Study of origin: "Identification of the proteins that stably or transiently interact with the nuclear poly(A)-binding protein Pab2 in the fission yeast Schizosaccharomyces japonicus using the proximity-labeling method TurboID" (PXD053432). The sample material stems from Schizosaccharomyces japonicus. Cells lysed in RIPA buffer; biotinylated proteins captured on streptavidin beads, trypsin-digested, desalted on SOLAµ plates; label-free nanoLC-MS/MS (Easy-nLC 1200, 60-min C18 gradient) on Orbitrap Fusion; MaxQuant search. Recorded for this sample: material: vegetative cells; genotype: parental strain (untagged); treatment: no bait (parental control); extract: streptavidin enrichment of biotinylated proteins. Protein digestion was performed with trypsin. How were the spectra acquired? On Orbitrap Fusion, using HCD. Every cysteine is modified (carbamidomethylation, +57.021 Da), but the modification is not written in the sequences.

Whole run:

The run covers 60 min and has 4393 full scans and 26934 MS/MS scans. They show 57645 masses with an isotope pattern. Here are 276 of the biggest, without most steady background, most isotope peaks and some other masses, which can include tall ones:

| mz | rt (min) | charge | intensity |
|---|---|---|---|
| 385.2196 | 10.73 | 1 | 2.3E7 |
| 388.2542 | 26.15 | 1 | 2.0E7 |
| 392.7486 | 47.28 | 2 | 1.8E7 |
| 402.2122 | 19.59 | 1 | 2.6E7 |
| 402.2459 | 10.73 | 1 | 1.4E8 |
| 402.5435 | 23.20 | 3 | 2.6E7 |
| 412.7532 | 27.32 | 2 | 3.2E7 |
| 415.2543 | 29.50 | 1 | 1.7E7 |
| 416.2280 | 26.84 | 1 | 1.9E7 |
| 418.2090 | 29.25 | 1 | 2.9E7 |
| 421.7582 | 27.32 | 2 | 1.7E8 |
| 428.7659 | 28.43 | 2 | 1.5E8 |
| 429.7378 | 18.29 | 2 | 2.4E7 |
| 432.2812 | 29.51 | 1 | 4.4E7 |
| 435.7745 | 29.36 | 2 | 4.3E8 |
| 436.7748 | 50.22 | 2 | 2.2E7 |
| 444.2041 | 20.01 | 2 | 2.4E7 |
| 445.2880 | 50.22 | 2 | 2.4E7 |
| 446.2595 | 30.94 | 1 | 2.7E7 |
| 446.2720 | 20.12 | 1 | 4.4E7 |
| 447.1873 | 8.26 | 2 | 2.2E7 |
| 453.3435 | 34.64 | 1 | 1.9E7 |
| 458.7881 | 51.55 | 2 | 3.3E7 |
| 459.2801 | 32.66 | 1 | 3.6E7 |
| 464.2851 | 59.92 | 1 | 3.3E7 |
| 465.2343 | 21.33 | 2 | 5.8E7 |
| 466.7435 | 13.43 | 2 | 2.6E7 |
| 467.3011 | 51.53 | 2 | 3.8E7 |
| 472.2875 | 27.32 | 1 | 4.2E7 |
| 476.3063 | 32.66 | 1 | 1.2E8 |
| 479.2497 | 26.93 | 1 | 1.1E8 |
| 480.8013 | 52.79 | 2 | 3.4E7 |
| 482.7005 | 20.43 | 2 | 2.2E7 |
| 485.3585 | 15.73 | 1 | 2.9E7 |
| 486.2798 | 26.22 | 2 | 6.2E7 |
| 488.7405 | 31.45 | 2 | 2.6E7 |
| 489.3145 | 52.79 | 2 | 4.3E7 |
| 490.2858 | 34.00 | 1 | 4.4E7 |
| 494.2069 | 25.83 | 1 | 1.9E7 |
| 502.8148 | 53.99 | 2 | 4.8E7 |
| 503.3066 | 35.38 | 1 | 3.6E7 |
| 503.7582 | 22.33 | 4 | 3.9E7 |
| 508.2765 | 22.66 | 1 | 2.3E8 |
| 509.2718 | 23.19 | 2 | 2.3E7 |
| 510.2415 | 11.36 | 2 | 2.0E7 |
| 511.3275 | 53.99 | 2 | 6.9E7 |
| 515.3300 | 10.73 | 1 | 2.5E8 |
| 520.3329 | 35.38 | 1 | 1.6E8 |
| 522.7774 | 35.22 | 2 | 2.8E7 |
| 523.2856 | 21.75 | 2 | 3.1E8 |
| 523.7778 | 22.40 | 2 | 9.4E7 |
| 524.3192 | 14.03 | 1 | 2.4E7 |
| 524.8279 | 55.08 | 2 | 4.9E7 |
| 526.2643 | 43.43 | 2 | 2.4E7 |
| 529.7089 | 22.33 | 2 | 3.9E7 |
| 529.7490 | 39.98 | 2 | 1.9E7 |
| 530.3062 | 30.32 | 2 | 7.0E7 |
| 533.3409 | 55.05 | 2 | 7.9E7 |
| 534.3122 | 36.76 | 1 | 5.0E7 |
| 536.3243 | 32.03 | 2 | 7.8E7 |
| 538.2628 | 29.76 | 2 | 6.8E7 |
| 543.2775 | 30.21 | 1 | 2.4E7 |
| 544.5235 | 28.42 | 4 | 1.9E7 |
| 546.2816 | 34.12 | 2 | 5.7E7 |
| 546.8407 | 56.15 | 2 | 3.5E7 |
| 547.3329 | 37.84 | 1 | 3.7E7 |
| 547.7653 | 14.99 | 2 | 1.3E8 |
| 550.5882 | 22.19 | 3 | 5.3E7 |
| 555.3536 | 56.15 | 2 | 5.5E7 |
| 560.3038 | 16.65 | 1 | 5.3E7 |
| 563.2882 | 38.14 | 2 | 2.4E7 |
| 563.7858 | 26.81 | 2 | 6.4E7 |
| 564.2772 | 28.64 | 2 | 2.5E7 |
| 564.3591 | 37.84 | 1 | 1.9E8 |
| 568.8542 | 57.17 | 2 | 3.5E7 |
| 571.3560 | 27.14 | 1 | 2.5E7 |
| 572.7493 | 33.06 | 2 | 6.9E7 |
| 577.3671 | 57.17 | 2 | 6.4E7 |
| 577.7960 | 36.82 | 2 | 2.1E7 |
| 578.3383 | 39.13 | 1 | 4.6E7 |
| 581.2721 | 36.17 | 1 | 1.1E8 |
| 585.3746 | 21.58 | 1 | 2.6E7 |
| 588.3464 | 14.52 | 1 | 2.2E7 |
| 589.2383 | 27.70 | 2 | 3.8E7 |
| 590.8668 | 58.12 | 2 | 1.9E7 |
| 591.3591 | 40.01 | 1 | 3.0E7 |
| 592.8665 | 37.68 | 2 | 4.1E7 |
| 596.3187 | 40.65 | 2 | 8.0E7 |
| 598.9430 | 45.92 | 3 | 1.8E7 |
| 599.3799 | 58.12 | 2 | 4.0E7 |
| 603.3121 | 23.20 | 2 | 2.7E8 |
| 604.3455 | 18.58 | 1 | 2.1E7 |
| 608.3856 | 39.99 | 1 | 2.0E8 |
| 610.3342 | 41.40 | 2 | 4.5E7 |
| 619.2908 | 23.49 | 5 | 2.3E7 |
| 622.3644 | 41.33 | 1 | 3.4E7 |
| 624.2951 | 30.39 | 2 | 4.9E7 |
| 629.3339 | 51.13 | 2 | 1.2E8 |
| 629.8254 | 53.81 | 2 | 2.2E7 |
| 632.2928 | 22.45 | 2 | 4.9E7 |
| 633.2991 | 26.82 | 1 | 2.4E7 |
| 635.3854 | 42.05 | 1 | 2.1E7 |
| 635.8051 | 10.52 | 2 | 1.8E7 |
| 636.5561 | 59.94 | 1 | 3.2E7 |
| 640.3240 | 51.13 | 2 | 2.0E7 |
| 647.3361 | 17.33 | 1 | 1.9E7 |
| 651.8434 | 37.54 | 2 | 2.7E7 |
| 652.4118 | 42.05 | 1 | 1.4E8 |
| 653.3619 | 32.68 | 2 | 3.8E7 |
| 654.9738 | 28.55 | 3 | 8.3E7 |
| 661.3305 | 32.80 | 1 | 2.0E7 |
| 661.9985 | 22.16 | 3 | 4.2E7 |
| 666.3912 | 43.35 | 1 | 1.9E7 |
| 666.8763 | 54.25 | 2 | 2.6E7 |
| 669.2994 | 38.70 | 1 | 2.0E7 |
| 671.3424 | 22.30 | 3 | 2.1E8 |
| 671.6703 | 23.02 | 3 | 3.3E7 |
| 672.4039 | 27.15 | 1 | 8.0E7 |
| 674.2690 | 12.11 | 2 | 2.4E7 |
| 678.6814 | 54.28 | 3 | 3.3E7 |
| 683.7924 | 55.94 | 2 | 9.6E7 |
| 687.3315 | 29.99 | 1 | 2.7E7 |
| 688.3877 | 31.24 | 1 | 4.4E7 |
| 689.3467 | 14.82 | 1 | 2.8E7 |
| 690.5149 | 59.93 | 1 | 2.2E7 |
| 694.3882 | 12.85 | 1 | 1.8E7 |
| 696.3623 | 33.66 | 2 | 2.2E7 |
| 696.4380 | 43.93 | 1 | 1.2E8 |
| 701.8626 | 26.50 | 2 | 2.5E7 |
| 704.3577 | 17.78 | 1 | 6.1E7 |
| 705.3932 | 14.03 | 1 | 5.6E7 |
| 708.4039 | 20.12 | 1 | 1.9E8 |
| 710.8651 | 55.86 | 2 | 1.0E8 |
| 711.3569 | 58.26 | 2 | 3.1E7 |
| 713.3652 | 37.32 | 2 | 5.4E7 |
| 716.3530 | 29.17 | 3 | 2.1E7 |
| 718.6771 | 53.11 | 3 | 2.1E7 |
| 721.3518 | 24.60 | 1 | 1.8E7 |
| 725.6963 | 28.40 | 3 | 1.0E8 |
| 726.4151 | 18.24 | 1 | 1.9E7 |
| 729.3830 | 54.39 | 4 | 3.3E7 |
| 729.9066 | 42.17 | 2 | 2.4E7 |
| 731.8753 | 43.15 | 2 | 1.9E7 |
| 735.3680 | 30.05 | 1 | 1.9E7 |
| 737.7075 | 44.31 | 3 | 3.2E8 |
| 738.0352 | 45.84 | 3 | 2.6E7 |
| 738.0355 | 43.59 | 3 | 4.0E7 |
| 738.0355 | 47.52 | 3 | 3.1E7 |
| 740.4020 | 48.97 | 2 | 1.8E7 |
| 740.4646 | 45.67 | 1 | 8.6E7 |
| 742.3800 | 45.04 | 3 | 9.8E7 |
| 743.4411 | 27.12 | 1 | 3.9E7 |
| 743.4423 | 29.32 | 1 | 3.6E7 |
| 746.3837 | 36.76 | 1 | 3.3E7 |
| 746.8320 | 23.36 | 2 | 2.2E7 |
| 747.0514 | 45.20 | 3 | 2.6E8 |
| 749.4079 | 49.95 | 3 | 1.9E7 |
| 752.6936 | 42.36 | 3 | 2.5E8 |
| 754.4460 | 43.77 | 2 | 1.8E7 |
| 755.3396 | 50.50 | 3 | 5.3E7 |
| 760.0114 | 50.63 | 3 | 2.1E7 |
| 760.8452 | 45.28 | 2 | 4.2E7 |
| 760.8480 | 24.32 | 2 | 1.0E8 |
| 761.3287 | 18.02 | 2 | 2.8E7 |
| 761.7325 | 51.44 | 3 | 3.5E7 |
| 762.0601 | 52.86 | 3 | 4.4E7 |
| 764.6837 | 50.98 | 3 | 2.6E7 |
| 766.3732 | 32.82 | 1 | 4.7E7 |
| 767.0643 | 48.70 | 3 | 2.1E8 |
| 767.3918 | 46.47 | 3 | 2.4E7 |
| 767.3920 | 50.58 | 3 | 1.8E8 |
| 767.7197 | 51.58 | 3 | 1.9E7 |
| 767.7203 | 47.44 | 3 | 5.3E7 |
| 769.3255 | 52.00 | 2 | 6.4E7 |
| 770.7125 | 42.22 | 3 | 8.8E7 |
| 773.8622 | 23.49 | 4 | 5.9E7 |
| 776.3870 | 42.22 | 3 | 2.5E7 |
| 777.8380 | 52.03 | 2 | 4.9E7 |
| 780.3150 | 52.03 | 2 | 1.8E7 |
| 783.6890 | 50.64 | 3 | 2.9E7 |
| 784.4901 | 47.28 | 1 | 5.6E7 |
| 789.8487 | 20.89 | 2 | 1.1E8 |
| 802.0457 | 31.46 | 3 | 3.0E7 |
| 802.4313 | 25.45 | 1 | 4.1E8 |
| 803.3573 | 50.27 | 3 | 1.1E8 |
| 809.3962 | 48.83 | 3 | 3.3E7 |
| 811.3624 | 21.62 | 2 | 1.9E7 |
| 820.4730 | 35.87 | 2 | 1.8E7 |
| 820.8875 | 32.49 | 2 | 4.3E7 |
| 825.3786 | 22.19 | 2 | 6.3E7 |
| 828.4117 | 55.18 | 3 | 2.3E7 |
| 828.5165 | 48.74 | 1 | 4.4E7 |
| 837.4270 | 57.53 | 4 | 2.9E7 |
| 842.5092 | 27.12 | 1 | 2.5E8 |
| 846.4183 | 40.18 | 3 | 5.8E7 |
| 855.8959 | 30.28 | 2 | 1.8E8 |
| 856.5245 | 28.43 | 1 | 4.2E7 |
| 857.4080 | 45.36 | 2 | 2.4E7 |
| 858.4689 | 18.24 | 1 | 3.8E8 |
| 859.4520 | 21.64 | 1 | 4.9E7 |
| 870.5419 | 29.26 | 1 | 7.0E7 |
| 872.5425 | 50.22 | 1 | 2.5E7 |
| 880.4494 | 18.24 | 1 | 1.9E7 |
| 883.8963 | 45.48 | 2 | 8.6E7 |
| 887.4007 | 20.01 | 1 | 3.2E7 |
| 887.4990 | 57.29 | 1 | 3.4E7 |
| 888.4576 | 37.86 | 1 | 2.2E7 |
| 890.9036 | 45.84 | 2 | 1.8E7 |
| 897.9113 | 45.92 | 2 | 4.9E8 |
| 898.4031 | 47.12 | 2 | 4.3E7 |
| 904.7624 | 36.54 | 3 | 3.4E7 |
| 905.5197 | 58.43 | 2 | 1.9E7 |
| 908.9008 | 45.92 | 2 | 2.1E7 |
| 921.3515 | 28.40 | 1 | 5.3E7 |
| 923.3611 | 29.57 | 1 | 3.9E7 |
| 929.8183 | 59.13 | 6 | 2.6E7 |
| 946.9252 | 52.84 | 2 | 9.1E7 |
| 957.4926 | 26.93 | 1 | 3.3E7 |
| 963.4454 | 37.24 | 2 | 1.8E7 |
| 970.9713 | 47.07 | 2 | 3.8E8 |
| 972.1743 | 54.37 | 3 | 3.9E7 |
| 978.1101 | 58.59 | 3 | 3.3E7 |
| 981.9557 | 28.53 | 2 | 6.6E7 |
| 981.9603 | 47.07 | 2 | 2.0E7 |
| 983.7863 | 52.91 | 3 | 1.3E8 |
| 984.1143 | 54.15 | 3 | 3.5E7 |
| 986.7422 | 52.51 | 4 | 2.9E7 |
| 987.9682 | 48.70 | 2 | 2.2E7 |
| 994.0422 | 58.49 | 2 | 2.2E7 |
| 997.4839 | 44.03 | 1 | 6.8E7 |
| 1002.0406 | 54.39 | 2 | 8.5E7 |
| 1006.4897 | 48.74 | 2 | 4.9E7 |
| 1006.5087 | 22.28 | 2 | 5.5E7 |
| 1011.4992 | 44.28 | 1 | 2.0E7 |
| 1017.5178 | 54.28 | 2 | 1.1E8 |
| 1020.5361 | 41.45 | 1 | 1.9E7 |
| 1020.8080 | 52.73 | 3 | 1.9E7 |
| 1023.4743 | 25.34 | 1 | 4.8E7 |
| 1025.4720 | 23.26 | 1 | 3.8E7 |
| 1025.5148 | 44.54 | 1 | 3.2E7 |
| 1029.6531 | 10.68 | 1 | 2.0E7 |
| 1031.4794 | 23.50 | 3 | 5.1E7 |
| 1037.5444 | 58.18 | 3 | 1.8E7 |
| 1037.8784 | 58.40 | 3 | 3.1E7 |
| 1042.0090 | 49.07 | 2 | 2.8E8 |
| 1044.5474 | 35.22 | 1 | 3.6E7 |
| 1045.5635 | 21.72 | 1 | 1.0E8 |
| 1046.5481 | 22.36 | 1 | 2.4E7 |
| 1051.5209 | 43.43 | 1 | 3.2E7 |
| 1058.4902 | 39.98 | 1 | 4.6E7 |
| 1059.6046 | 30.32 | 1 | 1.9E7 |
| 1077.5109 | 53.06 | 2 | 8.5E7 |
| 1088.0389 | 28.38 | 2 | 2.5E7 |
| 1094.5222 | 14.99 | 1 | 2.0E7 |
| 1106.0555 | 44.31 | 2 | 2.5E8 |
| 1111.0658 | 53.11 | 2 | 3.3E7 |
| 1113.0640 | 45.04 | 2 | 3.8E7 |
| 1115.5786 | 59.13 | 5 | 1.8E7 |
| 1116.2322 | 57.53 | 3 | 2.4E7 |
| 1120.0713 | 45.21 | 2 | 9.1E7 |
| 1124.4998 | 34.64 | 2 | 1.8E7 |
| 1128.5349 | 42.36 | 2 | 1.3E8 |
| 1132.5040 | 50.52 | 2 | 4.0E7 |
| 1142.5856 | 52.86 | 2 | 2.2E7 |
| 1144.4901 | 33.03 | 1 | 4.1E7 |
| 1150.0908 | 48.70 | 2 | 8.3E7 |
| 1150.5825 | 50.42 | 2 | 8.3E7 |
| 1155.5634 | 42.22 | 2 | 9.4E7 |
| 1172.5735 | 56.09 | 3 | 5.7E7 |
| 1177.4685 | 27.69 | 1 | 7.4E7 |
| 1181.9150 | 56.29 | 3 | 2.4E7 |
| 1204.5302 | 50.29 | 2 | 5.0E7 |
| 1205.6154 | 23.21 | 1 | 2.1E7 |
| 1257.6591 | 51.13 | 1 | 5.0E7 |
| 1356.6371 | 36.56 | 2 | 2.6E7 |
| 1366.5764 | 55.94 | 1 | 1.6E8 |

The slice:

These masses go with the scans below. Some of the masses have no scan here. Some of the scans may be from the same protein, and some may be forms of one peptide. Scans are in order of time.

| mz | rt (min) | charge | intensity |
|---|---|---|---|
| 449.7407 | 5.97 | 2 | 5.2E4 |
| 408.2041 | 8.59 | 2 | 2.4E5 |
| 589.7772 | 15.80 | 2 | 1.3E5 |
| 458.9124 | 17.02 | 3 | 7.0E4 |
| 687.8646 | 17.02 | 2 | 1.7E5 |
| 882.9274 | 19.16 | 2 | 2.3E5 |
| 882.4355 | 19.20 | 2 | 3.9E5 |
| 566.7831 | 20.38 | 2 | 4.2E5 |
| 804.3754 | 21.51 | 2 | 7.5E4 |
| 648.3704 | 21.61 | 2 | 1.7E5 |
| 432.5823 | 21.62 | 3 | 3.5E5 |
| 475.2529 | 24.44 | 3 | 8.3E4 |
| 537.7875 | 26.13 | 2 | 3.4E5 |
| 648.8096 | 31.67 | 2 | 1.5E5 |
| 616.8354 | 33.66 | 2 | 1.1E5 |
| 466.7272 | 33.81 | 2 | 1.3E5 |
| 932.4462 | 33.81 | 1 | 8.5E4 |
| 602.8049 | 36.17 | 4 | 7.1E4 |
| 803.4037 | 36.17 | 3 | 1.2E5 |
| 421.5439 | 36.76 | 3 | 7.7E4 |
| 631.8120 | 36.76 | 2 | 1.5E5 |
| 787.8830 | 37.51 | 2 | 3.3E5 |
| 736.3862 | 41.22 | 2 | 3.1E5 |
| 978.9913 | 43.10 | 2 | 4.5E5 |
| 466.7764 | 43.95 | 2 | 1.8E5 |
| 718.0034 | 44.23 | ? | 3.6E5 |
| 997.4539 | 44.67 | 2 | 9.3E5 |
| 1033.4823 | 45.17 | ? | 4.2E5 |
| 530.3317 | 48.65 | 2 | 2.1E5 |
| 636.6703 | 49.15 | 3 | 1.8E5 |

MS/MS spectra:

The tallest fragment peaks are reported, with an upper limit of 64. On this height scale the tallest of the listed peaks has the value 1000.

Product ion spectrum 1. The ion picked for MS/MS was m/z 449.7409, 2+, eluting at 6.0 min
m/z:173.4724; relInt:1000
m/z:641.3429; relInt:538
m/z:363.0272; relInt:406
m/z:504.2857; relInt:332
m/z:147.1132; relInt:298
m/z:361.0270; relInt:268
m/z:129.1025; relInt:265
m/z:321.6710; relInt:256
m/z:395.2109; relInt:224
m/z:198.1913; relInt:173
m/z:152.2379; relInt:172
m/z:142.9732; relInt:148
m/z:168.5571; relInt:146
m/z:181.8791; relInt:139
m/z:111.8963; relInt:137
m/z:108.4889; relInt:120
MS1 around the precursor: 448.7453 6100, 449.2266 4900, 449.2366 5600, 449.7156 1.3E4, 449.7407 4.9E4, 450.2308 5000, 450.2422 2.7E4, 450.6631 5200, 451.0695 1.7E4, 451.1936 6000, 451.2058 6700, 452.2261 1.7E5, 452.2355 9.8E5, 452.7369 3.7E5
Fragment matches:
ion	m/z
y1	147.1132
y5	504.2857
y6	641.3429
b4	395.2109
y1-H2O	129.1025
Matches:
  SAVHGTAQK 70%
From: MSP domain-containing protein (scs2, B6K3I5), if the peptide is right

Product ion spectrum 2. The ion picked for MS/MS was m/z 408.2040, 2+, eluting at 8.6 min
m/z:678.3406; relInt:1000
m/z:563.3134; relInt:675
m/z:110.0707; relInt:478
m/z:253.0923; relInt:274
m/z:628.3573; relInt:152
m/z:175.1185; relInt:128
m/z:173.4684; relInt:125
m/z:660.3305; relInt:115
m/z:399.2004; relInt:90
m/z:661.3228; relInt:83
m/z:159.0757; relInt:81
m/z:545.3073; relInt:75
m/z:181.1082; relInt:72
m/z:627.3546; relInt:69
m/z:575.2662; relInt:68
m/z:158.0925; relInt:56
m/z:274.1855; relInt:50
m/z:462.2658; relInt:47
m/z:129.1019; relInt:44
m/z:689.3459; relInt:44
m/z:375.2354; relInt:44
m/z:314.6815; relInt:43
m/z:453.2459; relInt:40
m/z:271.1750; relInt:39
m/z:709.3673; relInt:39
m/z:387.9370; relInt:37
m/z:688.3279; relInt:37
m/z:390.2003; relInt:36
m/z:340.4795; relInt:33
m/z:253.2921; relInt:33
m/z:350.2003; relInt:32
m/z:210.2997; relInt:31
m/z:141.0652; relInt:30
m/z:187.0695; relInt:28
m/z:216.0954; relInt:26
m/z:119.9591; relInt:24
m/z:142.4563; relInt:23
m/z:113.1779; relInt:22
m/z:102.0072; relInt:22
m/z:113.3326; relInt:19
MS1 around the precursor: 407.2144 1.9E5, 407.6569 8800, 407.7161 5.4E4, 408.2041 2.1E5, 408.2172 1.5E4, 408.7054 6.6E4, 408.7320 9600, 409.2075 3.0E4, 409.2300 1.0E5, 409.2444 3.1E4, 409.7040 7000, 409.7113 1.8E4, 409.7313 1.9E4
Fragment matches:
ion	m/z
y1	175.1185
y3	375.2354
y4	462.2658
y5	563.3134
y6	678.3406
b2	253.0923
y1-NH3	158.0925
y2-NH3	271.1750
y5-H2O	545.3073
y6-H2O	660.3305
parent-H2O 2+	399.2004
H immonium	110.0707
Matches:
  HDTSSLR 99%
From: Acetyl-coenzyme A synthetase (acs1, B6K121)

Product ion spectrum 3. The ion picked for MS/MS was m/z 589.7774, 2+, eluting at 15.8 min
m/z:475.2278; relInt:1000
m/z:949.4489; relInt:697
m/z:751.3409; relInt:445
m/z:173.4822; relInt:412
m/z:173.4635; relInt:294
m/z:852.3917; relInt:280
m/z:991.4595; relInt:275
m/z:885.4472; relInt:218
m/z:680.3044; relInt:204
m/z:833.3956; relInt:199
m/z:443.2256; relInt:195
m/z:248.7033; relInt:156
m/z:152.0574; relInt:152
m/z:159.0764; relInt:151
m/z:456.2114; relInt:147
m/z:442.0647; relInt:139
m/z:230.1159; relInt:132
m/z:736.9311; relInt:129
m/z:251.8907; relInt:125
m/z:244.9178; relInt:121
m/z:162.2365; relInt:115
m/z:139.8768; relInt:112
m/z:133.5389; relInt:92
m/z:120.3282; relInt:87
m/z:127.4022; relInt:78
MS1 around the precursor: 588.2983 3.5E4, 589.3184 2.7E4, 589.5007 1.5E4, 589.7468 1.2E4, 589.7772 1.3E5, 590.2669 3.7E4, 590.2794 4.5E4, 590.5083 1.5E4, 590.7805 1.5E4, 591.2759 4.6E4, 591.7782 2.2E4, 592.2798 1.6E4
Fragment matches:
ion	m/z
y6	680.3044
y7	751.3409
y8	852.3917
y9	949.4489
y9 2+	475.2278
b2	159.0764
b3	230.1159
y9-CH4SO	885.4472
y9-CH4SO 2+	443.2256
Matches:
  SAAPTASM[+15.9949]VDGR 90%
From: Acetyl-coenzyme A synthetase (acs1, B6K121)

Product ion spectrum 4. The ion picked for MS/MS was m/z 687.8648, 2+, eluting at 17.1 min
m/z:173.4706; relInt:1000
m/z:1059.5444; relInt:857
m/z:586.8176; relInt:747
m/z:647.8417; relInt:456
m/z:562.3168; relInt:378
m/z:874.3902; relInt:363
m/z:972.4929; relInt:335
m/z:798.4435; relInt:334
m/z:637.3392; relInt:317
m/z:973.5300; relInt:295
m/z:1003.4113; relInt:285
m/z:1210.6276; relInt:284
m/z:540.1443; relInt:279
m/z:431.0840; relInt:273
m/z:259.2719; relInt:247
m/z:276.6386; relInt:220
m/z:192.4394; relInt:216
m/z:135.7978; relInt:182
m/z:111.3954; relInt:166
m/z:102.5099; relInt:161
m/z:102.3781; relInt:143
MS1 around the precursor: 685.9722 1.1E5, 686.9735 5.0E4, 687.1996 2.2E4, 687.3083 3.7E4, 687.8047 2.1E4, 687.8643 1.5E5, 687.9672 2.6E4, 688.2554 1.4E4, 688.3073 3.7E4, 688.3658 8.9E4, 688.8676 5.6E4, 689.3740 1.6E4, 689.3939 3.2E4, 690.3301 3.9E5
Fragment matches:
ion	m/z
y5	562.3168
y7	798.4435
y9	972.4929
y10	1059.5444
y11 2+	586.8176
y12 2+	637.3392
Matches:
  TTLSSSHVSQVTK 99%
From: MSP domain-containing protein (scs2, B6K3I5)

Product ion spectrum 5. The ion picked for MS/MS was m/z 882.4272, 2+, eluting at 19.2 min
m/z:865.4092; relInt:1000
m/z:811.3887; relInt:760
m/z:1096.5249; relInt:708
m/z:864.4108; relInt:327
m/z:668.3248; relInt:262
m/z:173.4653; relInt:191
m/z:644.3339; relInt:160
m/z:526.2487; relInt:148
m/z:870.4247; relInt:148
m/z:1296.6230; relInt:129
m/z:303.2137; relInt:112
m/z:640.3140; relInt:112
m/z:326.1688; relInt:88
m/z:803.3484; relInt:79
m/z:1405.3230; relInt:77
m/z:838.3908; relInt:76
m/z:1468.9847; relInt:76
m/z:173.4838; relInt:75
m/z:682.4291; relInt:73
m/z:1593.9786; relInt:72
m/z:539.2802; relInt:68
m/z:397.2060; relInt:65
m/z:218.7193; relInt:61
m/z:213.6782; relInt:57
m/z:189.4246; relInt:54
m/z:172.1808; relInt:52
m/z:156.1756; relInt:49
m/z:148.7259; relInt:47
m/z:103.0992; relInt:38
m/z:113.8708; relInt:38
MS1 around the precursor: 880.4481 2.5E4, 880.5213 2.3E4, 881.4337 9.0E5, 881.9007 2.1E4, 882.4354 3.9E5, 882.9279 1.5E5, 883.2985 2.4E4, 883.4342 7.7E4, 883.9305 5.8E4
Fragment matches:
ion	m/z
y2	303.2137
y5	644.3339
y7	870.4247
y9	1096.5249
y14 2+	811.3887
b6	539.2802
b7	668.3248
y15-NH3 2+	838.3908
int. PVE	326.1688
int. APVE	397.2060
int. PVEAE	526.2487
Matches:
  AAPVEAEPEPEPEDKR 90%
From: MSP domain-containing protein (scs2, B6K3I5)

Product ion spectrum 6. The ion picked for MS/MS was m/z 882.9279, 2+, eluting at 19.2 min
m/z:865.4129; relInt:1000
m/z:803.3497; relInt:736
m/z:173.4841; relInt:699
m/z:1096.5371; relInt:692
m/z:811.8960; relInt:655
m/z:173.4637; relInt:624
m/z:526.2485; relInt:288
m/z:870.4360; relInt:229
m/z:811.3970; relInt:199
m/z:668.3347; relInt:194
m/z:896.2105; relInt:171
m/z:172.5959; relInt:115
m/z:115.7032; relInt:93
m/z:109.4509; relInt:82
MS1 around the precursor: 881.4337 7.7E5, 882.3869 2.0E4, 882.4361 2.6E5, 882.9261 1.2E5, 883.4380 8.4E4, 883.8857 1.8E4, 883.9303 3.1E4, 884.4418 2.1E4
Fragment matches:
ion	m/z
y7	870.4360
y9	1096.5371
y14 2+	811.3970
b7	668.3347
int. PVEAE	526.2485
y14 2+ M+1	811.8960
Matches:
  AAPVEAEPEPEPEDKR as its M+1 isotope 60%
From: MSP domain-containing protein (scs2, B6K3I5), if the peptide is right

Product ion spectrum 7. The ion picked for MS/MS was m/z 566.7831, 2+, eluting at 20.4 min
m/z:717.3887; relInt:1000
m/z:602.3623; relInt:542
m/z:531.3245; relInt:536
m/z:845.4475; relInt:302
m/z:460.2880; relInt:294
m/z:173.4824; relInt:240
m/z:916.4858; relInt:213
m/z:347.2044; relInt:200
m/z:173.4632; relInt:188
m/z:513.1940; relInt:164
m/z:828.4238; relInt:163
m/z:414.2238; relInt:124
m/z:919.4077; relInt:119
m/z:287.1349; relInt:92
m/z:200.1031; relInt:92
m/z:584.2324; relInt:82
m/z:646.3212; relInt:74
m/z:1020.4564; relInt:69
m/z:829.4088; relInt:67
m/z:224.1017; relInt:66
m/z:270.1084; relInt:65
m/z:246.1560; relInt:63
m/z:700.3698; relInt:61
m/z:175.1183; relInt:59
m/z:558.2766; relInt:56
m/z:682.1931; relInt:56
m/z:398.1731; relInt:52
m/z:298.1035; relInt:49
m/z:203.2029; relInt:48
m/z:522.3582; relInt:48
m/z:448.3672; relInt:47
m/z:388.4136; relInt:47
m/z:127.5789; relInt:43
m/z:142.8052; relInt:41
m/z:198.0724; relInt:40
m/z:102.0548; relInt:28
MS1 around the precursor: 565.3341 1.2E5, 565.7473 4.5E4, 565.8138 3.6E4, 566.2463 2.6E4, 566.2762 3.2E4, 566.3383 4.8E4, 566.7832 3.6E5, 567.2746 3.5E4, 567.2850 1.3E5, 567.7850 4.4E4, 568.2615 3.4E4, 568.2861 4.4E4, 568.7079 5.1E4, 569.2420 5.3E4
Fragment matches:
ion	m/z
y1	175.1183
y2	246.1560
y3	347.2044
y4	460.2880
y5	531.3245
y6	602.3623
y7	717.3887
y8	845.4475
y9	916.4858
y8-NH3	828.4238
y8-H2O 2+	414.2238
b3-H2O	270.1084
b5-H2O	513.1940
b6-H2O	584.2324
a1	102.0548
int. AQ	200.1031
int. SAQ	287.1349
Matches:
  ESAQDAALTAR 99%
From: MSP domain-containing protein (scs2, B6K3I5)

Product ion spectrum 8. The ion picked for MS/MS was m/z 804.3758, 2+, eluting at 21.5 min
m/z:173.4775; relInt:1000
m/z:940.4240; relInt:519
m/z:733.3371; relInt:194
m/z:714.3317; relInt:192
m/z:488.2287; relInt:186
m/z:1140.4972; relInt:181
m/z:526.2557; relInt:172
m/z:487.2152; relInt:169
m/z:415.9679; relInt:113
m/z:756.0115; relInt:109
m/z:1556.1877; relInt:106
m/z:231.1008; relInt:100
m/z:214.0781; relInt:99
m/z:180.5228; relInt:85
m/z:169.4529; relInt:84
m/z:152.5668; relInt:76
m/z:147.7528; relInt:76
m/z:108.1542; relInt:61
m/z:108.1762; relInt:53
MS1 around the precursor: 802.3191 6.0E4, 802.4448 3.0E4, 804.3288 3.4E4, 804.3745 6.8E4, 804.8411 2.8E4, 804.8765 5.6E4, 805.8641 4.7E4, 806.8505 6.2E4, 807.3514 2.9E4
Relative to scan 5, the neutral mass is about 156.10 Da lighter. Moved by the same mass, divided by the ion's charge: scan 5's y5 to 488.2287 (y4 here), y7 to 714.3317 (y6 here), y9 to 940.4240 (y8 here), y14 2+ to 733.3371 (y13 2+ here).
Fragment matches:
ion	m/z
y4	488.2287
y6	714.3317
y8	940.4240
y10	1140.4972
y13 2+	733.3371
Matches:
  AAPVEAEPEPEPEDK 90%
From: MSP domain-containing protein (scs2, B6K3I5)

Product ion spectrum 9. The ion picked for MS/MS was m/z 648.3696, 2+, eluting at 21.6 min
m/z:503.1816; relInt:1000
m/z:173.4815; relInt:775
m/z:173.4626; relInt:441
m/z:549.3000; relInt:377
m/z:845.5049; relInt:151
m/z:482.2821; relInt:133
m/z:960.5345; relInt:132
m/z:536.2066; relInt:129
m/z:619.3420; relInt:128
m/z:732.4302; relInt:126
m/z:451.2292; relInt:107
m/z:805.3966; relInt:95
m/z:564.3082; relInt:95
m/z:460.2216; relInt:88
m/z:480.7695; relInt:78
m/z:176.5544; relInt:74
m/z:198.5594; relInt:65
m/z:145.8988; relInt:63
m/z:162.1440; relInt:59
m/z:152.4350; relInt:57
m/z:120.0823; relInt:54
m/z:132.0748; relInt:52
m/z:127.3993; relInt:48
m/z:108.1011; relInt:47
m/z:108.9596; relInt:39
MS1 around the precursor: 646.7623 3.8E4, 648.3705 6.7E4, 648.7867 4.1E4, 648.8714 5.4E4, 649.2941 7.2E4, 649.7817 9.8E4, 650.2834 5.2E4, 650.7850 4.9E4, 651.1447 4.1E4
Fragment matches:
ion	m/z
y4	482.2821
y5	619.3420
y6	732.4302
y7	845.5049
y8	960.5345
y8 2+	480.7695
y9 2+	549.3000
b4	451.2292
b5	564.3082
Matches:
  VVHDIIHAVHR 99%
From: Acetyl-coenzyme A synthetase (acs1, B6K121)

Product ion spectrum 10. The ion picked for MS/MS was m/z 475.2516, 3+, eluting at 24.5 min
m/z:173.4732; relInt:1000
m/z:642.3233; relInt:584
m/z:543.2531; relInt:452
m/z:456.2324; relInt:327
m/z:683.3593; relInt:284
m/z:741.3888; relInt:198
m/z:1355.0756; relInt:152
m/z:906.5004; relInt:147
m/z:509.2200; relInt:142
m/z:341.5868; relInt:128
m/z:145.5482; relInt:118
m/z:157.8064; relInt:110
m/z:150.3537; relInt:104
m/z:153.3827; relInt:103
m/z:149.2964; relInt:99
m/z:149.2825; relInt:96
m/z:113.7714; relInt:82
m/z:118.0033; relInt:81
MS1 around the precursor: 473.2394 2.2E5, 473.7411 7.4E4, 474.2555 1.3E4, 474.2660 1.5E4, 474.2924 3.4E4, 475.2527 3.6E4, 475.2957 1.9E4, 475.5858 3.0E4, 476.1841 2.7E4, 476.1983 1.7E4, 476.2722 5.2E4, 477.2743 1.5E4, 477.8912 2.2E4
Fragment matches:
ion	m/z
y4	456.2324
y6	683.3593
b5	543.2531
b6	642.3233
b7	741.3888
Matches:
  GRVDDVVNISGHR 90%
From: Acetyl-coenzyme A synthetase (acs1, B6K121)

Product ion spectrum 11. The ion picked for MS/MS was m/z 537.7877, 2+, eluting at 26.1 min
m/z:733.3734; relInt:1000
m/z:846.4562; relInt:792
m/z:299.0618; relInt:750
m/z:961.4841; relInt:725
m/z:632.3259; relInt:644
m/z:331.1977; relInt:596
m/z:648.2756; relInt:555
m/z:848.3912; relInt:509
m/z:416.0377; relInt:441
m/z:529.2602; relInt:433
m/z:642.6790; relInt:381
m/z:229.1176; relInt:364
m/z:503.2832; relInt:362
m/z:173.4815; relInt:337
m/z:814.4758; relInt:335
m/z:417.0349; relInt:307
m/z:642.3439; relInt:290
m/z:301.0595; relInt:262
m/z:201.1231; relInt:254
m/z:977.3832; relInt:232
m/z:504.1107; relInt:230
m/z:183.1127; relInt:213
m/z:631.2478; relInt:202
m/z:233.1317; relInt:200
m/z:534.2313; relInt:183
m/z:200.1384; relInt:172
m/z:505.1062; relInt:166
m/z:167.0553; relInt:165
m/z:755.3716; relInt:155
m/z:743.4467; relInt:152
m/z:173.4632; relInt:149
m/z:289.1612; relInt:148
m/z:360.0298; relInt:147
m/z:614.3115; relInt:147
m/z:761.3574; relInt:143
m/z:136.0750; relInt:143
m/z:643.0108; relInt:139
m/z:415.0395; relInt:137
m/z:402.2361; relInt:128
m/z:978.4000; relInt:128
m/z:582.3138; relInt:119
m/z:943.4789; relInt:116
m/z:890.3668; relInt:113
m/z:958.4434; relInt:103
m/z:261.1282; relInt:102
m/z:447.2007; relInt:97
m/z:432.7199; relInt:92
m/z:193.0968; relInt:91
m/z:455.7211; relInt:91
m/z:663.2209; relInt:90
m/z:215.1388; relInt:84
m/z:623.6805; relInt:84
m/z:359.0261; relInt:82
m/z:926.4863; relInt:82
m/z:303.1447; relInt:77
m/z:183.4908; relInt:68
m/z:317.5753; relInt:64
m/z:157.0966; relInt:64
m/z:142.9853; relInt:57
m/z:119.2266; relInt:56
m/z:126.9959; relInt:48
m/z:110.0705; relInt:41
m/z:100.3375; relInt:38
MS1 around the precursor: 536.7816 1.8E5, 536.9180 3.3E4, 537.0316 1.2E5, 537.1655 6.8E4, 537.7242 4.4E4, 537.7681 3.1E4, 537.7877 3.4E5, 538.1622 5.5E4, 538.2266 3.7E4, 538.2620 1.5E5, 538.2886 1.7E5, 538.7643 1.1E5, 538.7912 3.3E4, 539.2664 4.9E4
Fragment matches:
ion	m/z
y3	331.1977
y4	402.2361
y5	503.2832
y6	632.3259
y7	733.3734
y8	846.4562
y9	961.4841
b2	229.1176
y6-H2O	614.3115
y9-H2O	943.4789
a2	201.1231
Matches:
  LDLTETAPSK 99%
From: Eukaryotic translation initiation factor 5B (tif52, B6K2T4)

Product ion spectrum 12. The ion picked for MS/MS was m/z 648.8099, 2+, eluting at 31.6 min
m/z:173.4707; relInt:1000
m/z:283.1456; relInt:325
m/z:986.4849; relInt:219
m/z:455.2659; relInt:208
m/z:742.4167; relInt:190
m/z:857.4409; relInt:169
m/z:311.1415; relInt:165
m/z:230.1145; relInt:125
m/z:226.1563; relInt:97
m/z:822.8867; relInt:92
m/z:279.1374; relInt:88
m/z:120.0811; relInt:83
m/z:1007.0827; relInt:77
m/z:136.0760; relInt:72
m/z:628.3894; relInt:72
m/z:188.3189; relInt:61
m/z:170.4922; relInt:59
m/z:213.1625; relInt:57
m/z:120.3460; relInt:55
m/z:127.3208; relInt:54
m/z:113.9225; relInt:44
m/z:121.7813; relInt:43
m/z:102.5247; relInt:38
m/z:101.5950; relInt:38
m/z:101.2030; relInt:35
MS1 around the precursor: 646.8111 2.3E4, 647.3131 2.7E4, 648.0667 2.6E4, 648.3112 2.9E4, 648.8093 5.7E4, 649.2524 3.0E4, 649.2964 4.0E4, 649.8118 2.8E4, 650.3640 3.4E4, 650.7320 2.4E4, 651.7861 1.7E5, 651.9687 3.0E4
Fragment matches:
ion	m/z
y2	230.1145
y4	455.2659
y7	742.4167
y8	857.4409
y9	986.4849
b2	311.1415
a2	283.1456
int. PK	226.1563
F immonium	120.0811
Y immonium	136.0760
Matches:
  FYEDSSLPKPN 99%
From: Acetyl-coenzyme A synthetase (acs1, B6K121)

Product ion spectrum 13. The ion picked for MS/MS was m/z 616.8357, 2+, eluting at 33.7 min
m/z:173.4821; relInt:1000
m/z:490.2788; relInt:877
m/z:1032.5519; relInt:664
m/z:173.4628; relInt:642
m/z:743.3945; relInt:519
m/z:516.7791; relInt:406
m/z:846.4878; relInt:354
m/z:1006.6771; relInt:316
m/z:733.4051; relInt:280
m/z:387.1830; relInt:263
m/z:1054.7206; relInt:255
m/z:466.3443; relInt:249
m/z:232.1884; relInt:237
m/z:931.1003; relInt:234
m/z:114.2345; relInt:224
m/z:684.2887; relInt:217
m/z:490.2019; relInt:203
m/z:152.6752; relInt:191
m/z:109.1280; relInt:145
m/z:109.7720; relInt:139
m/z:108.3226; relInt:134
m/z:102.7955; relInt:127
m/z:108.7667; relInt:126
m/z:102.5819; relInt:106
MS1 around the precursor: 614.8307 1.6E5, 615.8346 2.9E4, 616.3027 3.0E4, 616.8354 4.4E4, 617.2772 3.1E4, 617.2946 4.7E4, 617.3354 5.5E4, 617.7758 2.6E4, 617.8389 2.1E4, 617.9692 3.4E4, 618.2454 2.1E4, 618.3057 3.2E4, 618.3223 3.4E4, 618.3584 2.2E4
Fragment matches:
ion	m/z
y4	490.2788
y6	733.4051
y7	846.4878
y9	1032.5519
y9 2+	516.7791
b7	743.3945
Matches:
  SIDALKDPAFR 90%
From: Eukaryotic translation initiation factor 5B (tif52, B6K2T4)

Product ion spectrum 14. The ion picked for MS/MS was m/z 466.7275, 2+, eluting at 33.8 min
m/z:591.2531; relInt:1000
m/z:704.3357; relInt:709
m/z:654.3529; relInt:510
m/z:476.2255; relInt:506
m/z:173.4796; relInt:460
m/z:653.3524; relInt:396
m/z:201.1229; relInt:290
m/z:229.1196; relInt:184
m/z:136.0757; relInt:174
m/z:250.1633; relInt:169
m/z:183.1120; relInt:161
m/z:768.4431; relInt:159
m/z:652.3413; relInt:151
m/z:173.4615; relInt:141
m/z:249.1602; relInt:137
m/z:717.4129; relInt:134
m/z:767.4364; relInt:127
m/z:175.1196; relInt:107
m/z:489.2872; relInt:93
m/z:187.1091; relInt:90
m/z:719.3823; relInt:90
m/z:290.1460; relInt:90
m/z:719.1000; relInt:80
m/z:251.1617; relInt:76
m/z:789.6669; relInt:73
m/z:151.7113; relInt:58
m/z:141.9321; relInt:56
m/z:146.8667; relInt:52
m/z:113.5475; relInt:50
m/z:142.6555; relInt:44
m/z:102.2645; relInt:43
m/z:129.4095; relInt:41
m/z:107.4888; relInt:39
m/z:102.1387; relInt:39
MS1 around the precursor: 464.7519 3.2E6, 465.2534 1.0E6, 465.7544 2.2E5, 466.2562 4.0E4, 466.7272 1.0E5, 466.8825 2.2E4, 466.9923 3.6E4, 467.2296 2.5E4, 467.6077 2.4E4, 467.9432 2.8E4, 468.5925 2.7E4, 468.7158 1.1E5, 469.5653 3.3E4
Fragment matches:
ion	m/z
y1	175.1196
y2	290.1460
y3	476.2255
y4	591.2531
y5	704.3357
b2	229.1196
a2	201.1229
Matches:
  EVIDWDR 99%
From: Acetyl-coenzyme A synthetase (acs1, B6K121)

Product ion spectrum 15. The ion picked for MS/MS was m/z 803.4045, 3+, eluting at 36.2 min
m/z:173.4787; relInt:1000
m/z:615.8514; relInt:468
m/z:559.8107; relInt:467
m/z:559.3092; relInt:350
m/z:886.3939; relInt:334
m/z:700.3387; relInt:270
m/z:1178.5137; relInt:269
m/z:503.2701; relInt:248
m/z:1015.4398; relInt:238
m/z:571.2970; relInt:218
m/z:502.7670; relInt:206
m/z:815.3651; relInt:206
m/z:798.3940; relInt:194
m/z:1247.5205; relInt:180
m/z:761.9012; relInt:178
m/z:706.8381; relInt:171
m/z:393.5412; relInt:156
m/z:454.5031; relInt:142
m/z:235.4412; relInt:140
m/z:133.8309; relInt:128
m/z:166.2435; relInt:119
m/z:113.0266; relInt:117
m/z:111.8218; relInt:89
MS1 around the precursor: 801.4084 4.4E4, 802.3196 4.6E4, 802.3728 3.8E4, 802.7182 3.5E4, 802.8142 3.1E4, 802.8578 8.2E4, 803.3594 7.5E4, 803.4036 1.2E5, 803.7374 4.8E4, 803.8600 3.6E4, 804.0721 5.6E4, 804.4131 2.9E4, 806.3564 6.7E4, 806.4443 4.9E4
Fragment matches:
ion	m/z
y5	571.2970
y6	700.3387
y7	815.3651
y8	886.3939
y9	1015.4398
y10	1178.5137
b10 2+	502.7670
b11 2+	559.3092
b12 2+	615.8514
b14 2+	761.9012
b10 2+ M+1	503.2701
b11 2+ M+1	559.8107
Matches:
  HAIARPDATAIIYEADEPNQGR 90%
From: Acetyl-coenzyme A synthetase (acs1, B6K121)

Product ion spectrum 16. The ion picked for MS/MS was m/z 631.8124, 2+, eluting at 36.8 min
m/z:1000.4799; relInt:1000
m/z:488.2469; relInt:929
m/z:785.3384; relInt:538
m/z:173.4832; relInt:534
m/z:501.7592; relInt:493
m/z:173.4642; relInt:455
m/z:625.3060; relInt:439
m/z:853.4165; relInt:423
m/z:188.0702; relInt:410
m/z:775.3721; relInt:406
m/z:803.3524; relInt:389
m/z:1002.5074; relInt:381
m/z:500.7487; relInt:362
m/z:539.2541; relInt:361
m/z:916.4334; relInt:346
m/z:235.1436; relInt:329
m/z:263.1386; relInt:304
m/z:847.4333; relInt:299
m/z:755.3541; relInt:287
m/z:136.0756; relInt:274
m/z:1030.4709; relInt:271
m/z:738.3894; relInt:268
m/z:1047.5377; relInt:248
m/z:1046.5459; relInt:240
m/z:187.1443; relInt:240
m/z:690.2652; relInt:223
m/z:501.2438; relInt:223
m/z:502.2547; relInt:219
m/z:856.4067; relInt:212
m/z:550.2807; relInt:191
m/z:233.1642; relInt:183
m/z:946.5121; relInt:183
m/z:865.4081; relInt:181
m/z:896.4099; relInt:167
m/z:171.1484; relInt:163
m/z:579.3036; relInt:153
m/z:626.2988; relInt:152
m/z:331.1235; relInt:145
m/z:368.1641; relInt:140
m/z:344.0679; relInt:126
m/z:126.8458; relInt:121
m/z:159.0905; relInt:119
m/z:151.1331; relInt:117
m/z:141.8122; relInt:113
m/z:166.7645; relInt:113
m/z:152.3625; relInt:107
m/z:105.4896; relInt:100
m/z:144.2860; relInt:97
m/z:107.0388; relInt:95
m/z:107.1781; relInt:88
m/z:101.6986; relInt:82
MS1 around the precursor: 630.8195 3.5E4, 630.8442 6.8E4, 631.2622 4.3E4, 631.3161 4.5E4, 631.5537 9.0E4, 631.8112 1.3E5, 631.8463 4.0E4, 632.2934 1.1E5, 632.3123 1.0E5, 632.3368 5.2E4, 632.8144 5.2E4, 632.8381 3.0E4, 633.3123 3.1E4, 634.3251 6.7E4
Fragment matches:
ion	m/z
y4	488.2469
y5	625.3060
y6	738.3894
y7	853.4165
y8	1000.4799
y8 2+	500.7487
y9 2+	550.2807
b2	263.1386
b6	775.3721
a2	235.1436
Y immonium	136.0756
Matches:
  YVFDLHPTDR 99%
From: Acetyl-coenzyme A synthetase (acs1, B6K121)

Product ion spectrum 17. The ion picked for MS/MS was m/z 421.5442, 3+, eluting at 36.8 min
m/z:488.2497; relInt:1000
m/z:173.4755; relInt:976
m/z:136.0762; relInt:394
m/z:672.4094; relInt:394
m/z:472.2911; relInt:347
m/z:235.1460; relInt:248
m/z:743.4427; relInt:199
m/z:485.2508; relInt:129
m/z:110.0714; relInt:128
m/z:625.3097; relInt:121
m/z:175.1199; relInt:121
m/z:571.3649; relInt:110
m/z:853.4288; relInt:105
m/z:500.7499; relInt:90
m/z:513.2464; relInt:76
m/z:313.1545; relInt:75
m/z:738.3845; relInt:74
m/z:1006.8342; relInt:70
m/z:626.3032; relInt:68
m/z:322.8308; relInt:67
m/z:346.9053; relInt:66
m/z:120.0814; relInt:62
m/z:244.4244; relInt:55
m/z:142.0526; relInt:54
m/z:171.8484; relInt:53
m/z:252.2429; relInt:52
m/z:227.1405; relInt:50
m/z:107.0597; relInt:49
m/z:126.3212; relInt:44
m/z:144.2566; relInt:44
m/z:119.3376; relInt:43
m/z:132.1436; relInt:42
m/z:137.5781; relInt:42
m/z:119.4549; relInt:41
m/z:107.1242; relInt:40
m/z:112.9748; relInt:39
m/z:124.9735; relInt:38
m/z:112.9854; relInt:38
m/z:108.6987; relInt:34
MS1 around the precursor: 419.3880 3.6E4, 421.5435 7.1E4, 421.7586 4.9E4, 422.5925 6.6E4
Same neutral mass as scan 16, in a different charge state and at about the same time. Recurring here: scan 16's y4, y5, y7 and y8 2+.
Fragment matches:
ion	m/z
y1	175.1199
y4	488.2497
y5	625.3097
y5 2+	313.1545
y7	853.4288
y8 2+	500.7499
a2	235.1460
int. FDLH	513.2464
H immonium	110.0714
F immonium	120.0814
Y immonium	136.0762
Matches:
  YVFDLHPTDR 99%
From: Acetyl-coenzyme A synthetase (acs1, B6K121)

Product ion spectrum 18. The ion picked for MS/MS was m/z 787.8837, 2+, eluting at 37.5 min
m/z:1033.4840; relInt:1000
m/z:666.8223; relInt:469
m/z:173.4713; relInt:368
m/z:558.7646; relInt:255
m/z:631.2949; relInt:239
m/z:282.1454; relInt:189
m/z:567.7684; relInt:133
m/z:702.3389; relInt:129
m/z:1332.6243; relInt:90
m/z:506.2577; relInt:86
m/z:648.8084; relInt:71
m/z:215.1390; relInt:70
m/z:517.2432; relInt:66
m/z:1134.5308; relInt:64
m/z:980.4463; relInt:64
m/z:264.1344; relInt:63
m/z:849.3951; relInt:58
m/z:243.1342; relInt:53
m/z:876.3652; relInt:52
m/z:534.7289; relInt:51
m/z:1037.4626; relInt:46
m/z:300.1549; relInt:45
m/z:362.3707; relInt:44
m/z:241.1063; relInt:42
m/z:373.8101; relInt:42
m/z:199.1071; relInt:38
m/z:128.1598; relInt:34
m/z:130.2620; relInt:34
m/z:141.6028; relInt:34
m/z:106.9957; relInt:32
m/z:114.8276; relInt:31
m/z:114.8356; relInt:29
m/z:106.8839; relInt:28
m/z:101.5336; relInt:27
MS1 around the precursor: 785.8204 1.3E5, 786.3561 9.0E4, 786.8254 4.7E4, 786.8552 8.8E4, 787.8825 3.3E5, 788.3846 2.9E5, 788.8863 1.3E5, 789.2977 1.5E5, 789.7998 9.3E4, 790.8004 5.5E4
Fragment matches:
ion	m/z
y5	631.2949
y6	702.3389
y7	849.3951
y9	1033.4840
y9 2+	517.2432
y10	1134.5308
y10 2+	567.7684
y12	1332.6243
y12 2+	666.8223
b2	243.1342
y10-H2O 2+	558.7646
a2	215.1390
int. PT	199.1071
int. PTT-H2O	282.1454
int. PTT	300.1549
Matches:
  ELPTTPSFAPEEEK 90%
From: MSP domain-containing protein (scs2, B6K3I5)

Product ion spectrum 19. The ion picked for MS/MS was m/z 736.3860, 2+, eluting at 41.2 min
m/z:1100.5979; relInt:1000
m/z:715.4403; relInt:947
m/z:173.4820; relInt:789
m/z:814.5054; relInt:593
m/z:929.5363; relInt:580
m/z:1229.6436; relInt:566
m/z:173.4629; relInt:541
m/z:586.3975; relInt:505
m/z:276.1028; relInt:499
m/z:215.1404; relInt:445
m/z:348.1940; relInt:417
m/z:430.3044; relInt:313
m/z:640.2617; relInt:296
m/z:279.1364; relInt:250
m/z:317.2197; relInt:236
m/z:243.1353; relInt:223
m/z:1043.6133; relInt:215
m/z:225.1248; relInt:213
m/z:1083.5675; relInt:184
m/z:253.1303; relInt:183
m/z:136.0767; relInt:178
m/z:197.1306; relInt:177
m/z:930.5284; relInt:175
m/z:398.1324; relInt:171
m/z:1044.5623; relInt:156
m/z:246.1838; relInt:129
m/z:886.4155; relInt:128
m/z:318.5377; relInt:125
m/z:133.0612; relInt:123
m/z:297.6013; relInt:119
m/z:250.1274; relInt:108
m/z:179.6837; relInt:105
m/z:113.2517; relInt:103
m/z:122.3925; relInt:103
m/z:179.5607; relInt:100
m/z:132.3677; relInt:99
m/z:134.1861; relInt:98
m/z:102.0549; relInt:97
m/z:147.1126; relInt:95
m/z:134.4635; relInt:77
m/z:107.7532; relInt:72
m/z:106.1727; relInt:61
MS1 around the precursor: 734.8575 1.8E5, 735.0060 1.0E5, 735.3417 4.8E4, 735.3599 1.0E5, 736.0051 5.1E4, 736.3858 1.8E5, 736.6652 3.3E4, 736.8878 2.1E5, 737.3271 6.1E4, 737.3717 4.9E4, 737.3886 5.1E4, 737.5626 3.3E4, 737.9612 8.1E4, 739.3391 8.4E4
Fragment matches:
ion	m/z
y1	147.1126
y2	246.1838
y3	317.2197
y4	430.3044
y6	586.3975
y7	715.4403
y8	814.5054
y9	929.5363
y11	1100.5979
y12	1229.6436
b2	243.1353
y11-NH3	1083.5675
b2-H2O	225.1248
b6-H2O	640.2617
a1	102.0549
a2	215.1404
Matches:
  ELEGNDVEGVLAVK 99%
From: Acetyl-coenzyme A synthetase (acs1, B6K121)

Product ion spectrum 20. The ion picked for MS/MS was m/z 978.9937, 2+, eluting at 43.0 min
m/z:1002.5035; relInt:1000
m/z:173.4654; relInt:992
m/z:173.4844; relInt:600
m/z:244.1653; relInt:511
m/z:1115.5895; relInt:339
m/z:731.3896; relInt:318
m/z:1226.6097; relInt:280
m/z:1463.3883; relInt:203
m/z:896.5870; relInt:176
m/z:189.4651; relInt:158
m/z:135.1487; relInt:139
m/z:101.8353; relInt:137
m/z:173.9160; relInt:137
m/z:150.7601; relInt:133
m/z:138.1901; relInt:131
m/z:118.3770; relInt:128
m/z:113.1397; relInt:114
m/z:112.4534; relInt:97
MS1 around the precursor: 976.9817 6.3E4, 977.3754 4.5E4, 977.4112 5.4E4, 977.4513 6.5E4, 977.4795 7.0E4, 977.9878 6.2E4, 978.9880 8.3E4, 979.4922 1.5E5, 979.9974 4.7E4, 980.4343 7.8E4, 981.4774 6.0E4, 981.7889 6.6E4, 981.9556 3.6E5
Fragment matches:
ion	m/z
y2	244.1653
y7	731.3896
y10	1002.5035
y11	1115.5895
Matches:
  VLAGEEDQLGDVSTLADPK 60%
From: Acetyl-coenzyme A synthetase (acs1, B6K121), if the peptide is right

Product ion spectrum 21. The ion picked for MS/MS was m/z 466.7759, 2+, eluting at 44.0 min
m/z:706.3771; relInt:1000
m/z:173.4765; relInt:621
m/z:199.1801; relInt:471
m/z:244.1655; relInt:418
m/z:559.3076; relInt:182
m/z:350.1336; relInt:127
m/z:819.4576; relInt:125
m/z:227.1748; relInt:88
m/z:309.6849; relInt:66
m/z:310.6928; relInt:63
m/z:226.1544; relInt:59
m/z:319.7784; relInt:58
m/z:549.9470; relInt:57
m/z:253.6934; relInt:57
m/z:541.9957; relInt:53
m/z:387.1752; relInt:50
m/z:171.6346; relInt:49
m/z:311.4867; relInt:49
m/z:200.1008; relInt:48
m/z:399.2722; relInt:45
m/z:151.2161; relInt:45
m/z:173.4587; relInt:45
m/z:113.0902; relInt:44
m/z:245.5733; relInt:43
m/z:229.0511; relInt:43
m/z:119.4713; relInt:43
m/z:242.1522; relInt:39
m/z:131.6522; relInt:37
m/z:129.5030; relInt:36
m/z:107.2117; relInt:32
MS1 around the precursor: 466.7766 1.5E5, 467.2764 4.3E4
Fragment matches:
ion	m/z
y2	244.1655
y5	559.3076
y6	706.3771
y7	819.4576
b2	227.1748
y2-H2O	226.1544
a2	199.1801
int. FSD	350.1336
Matches:
  LIFSDLPK 98%
From: Acetyl-coenzyme A synthetase (acs1, B6K121)

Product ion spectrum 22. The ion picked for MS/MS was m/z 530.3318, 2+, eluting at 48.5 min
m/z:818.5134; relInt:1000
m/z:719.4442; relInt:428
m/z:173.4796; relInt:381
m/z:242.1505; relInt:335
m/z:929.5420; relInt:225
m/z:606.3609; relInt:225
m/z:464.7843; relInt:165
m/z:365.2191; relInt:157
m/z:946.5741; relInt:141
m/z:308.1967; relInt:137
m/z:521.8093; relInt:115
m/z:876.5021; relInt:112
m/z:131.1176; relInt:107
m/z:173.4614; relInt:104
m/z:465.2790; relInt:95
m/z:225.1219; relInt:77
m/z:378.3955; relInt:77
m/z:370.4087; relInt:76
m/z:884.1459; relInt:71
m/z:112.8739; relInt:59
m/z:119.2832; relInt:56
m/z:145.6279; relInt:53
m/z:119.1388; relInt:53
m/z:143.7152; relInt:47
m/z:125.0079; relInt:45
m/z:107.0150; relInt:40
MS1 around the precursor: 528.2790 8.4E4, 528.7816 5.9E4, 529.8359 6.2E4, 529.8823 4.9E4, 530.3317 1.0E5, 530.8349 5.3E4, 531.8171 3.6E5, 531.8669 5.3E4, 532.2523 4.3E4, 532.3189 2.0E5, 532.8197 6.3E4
Fragment matches:
ion	m/z
y3	365.2191
y5	606.3609
y6	719.4442
y7	818.5134
y8	946.5741
b2	242.1505
y8-NH3	929.5420
y8-NH3 2+	465.2790
b2-NH3	225.1219
Matches:
  IQVLLQAFK 99%
From: MSP domain-containing protein (scs2, B6K3I5)

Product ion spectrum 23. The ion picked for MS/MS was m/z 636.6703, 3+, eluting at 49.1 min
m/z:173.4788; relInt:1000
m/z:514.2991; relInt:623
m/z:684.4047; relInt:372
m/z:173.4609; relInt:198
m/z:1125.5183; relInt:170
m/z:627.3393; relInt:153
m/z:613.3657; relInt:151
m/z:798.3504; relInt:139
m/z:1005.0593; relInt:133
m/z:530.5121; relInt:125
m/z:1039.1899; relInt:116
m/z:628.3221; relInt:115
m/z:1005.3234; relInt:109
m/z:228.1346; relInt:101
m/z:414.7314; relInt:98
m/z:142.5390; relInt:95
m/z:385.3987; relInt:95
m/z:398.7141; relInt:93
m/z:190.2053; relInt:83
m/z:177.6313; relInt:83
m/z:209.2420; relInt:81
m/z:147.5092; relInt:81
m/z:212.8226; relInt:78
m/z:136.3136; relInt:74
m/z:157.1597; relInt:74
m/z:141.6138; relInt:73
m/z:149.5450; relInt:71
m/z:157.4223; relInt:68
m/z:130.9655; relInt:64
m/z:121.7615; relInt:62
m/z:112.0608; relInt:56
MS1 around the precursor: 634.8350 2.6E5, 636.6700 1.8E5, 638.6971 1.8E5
Fragment matches:
ion	m/z
y4	514.2991
y5	613.3657
y6	684.4047
y11 2+	628.3221
b10	1125.5183
Matches:
  VVEPVEEEVDVAVPEIR 90%
From: Eukaryotic translation initiation factor 5B (tif52, B6K2T4)

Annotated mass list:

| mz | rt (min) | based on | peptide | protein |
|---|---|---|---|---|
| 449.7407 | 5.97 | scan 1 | SAVHGTAQK (uncertain) | scs2, if the peptide is right |
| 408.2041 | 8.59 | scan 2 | HDTSSLR | acs1 |
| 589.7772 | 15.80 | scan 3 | SAAPTASM[+15.9949]VDGR | acs1 |
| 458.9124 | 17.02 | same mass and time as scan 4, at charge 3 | TTLSSSHVSQVTK | scs2 |
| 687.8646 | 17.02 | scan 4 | TTLSSSHVSQVTK | scs2 |
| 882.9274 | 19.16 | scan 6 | AAPVEAEPEPEPEDKR as its M+1 isotope (uncertain) | scs2, if the peptide is right |
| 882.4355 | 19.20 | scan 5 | AAPVEAEPEPEPEDKR | scs2 |
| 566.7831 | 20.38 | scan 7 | ESAQDAALTAR | scs2 |
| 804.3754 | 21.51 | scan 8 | AAPVEAEPEPEPEDK | scs2 |
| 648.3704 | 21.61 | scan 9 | VVHDIIHAVHR | acs1 |
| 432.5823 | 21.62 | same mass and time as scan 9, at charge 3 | VVHDIIHAVHR | acs1 |
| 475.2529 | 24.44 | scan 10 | GRVDDVVNISGHR | acs1 |
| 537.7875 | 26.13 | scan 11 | LDLTETAPSK | tif52 |
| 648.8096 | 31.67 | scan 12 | FYEDSSLPKPN | acs1 |
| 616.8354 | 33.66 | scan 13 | SIDALKDPAFR | tif52 |
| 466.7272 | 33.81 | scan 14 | EVIDWDR | acs1 |
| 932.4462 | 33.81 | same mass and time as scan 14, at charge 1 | EVIDWDR | acs1 |
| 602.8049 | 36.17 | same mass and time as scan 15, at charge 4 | HAIARPDATAIIYEADEPNQGR | acs1 |
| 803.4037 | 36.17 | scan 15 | HAIARPDATAIIYEADEPNQGR | acs1 |
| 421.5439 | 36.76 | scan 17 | YVFDLHPTDR | acs1 |
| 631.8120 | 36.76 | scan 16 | YVFDLHPTDR | acs1 |
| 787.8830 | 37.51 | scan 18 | ELPTTPSFAPEEEK | scs2 |
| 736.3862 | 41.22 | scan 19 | ELEGNDVEGVLAVK | acs1 |
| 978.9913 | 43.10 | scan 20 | VLAGEEDQLGDVSTLADPK (uncertain) | acs1, if the peptide is right |
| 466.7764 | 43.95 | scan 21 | LIFSDLPK | acs1 |
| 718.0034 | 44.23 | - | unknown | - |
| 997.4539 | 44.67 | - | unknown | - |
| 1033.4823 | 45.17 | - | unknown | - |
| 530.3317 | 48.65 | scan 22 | IQVLLQAFK | scs2 |
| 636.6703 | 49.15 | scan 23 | VVEPVEEEVDVAVPEIR | tif52 |

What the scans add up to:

- Scans 2, 3, 9, 10, 12, 14, 15, 16, 17, 19 and 21: 10 peptides of Acetyl-coenzyme A synthetase (acs1, B6K121). These scans cover residues 20-30, 58-64, 97-118, 233-244, 302-311, 385-391, 466-479, 526-538, 608-615 and 648-658 of its 663 residues. Scan 20 may belong here too.
- Scans 4, 5, 7, 8, 18 and 22: 6 peptides of MSP domain-containing protein (scs2, B6K3I5). These scans cover residues 62-70, 226-238, 306-335 and 434-444 of its 516 residues. Scans 1 and 6 may belong here too.
- Scans 11, 13 and 23: 3 peptides of Eukaryotic translation initiation factor 5B (tif52, B6K2T4). These scans cover residues 44-53, 113-129 and 1003-1013 of its 1034 residues.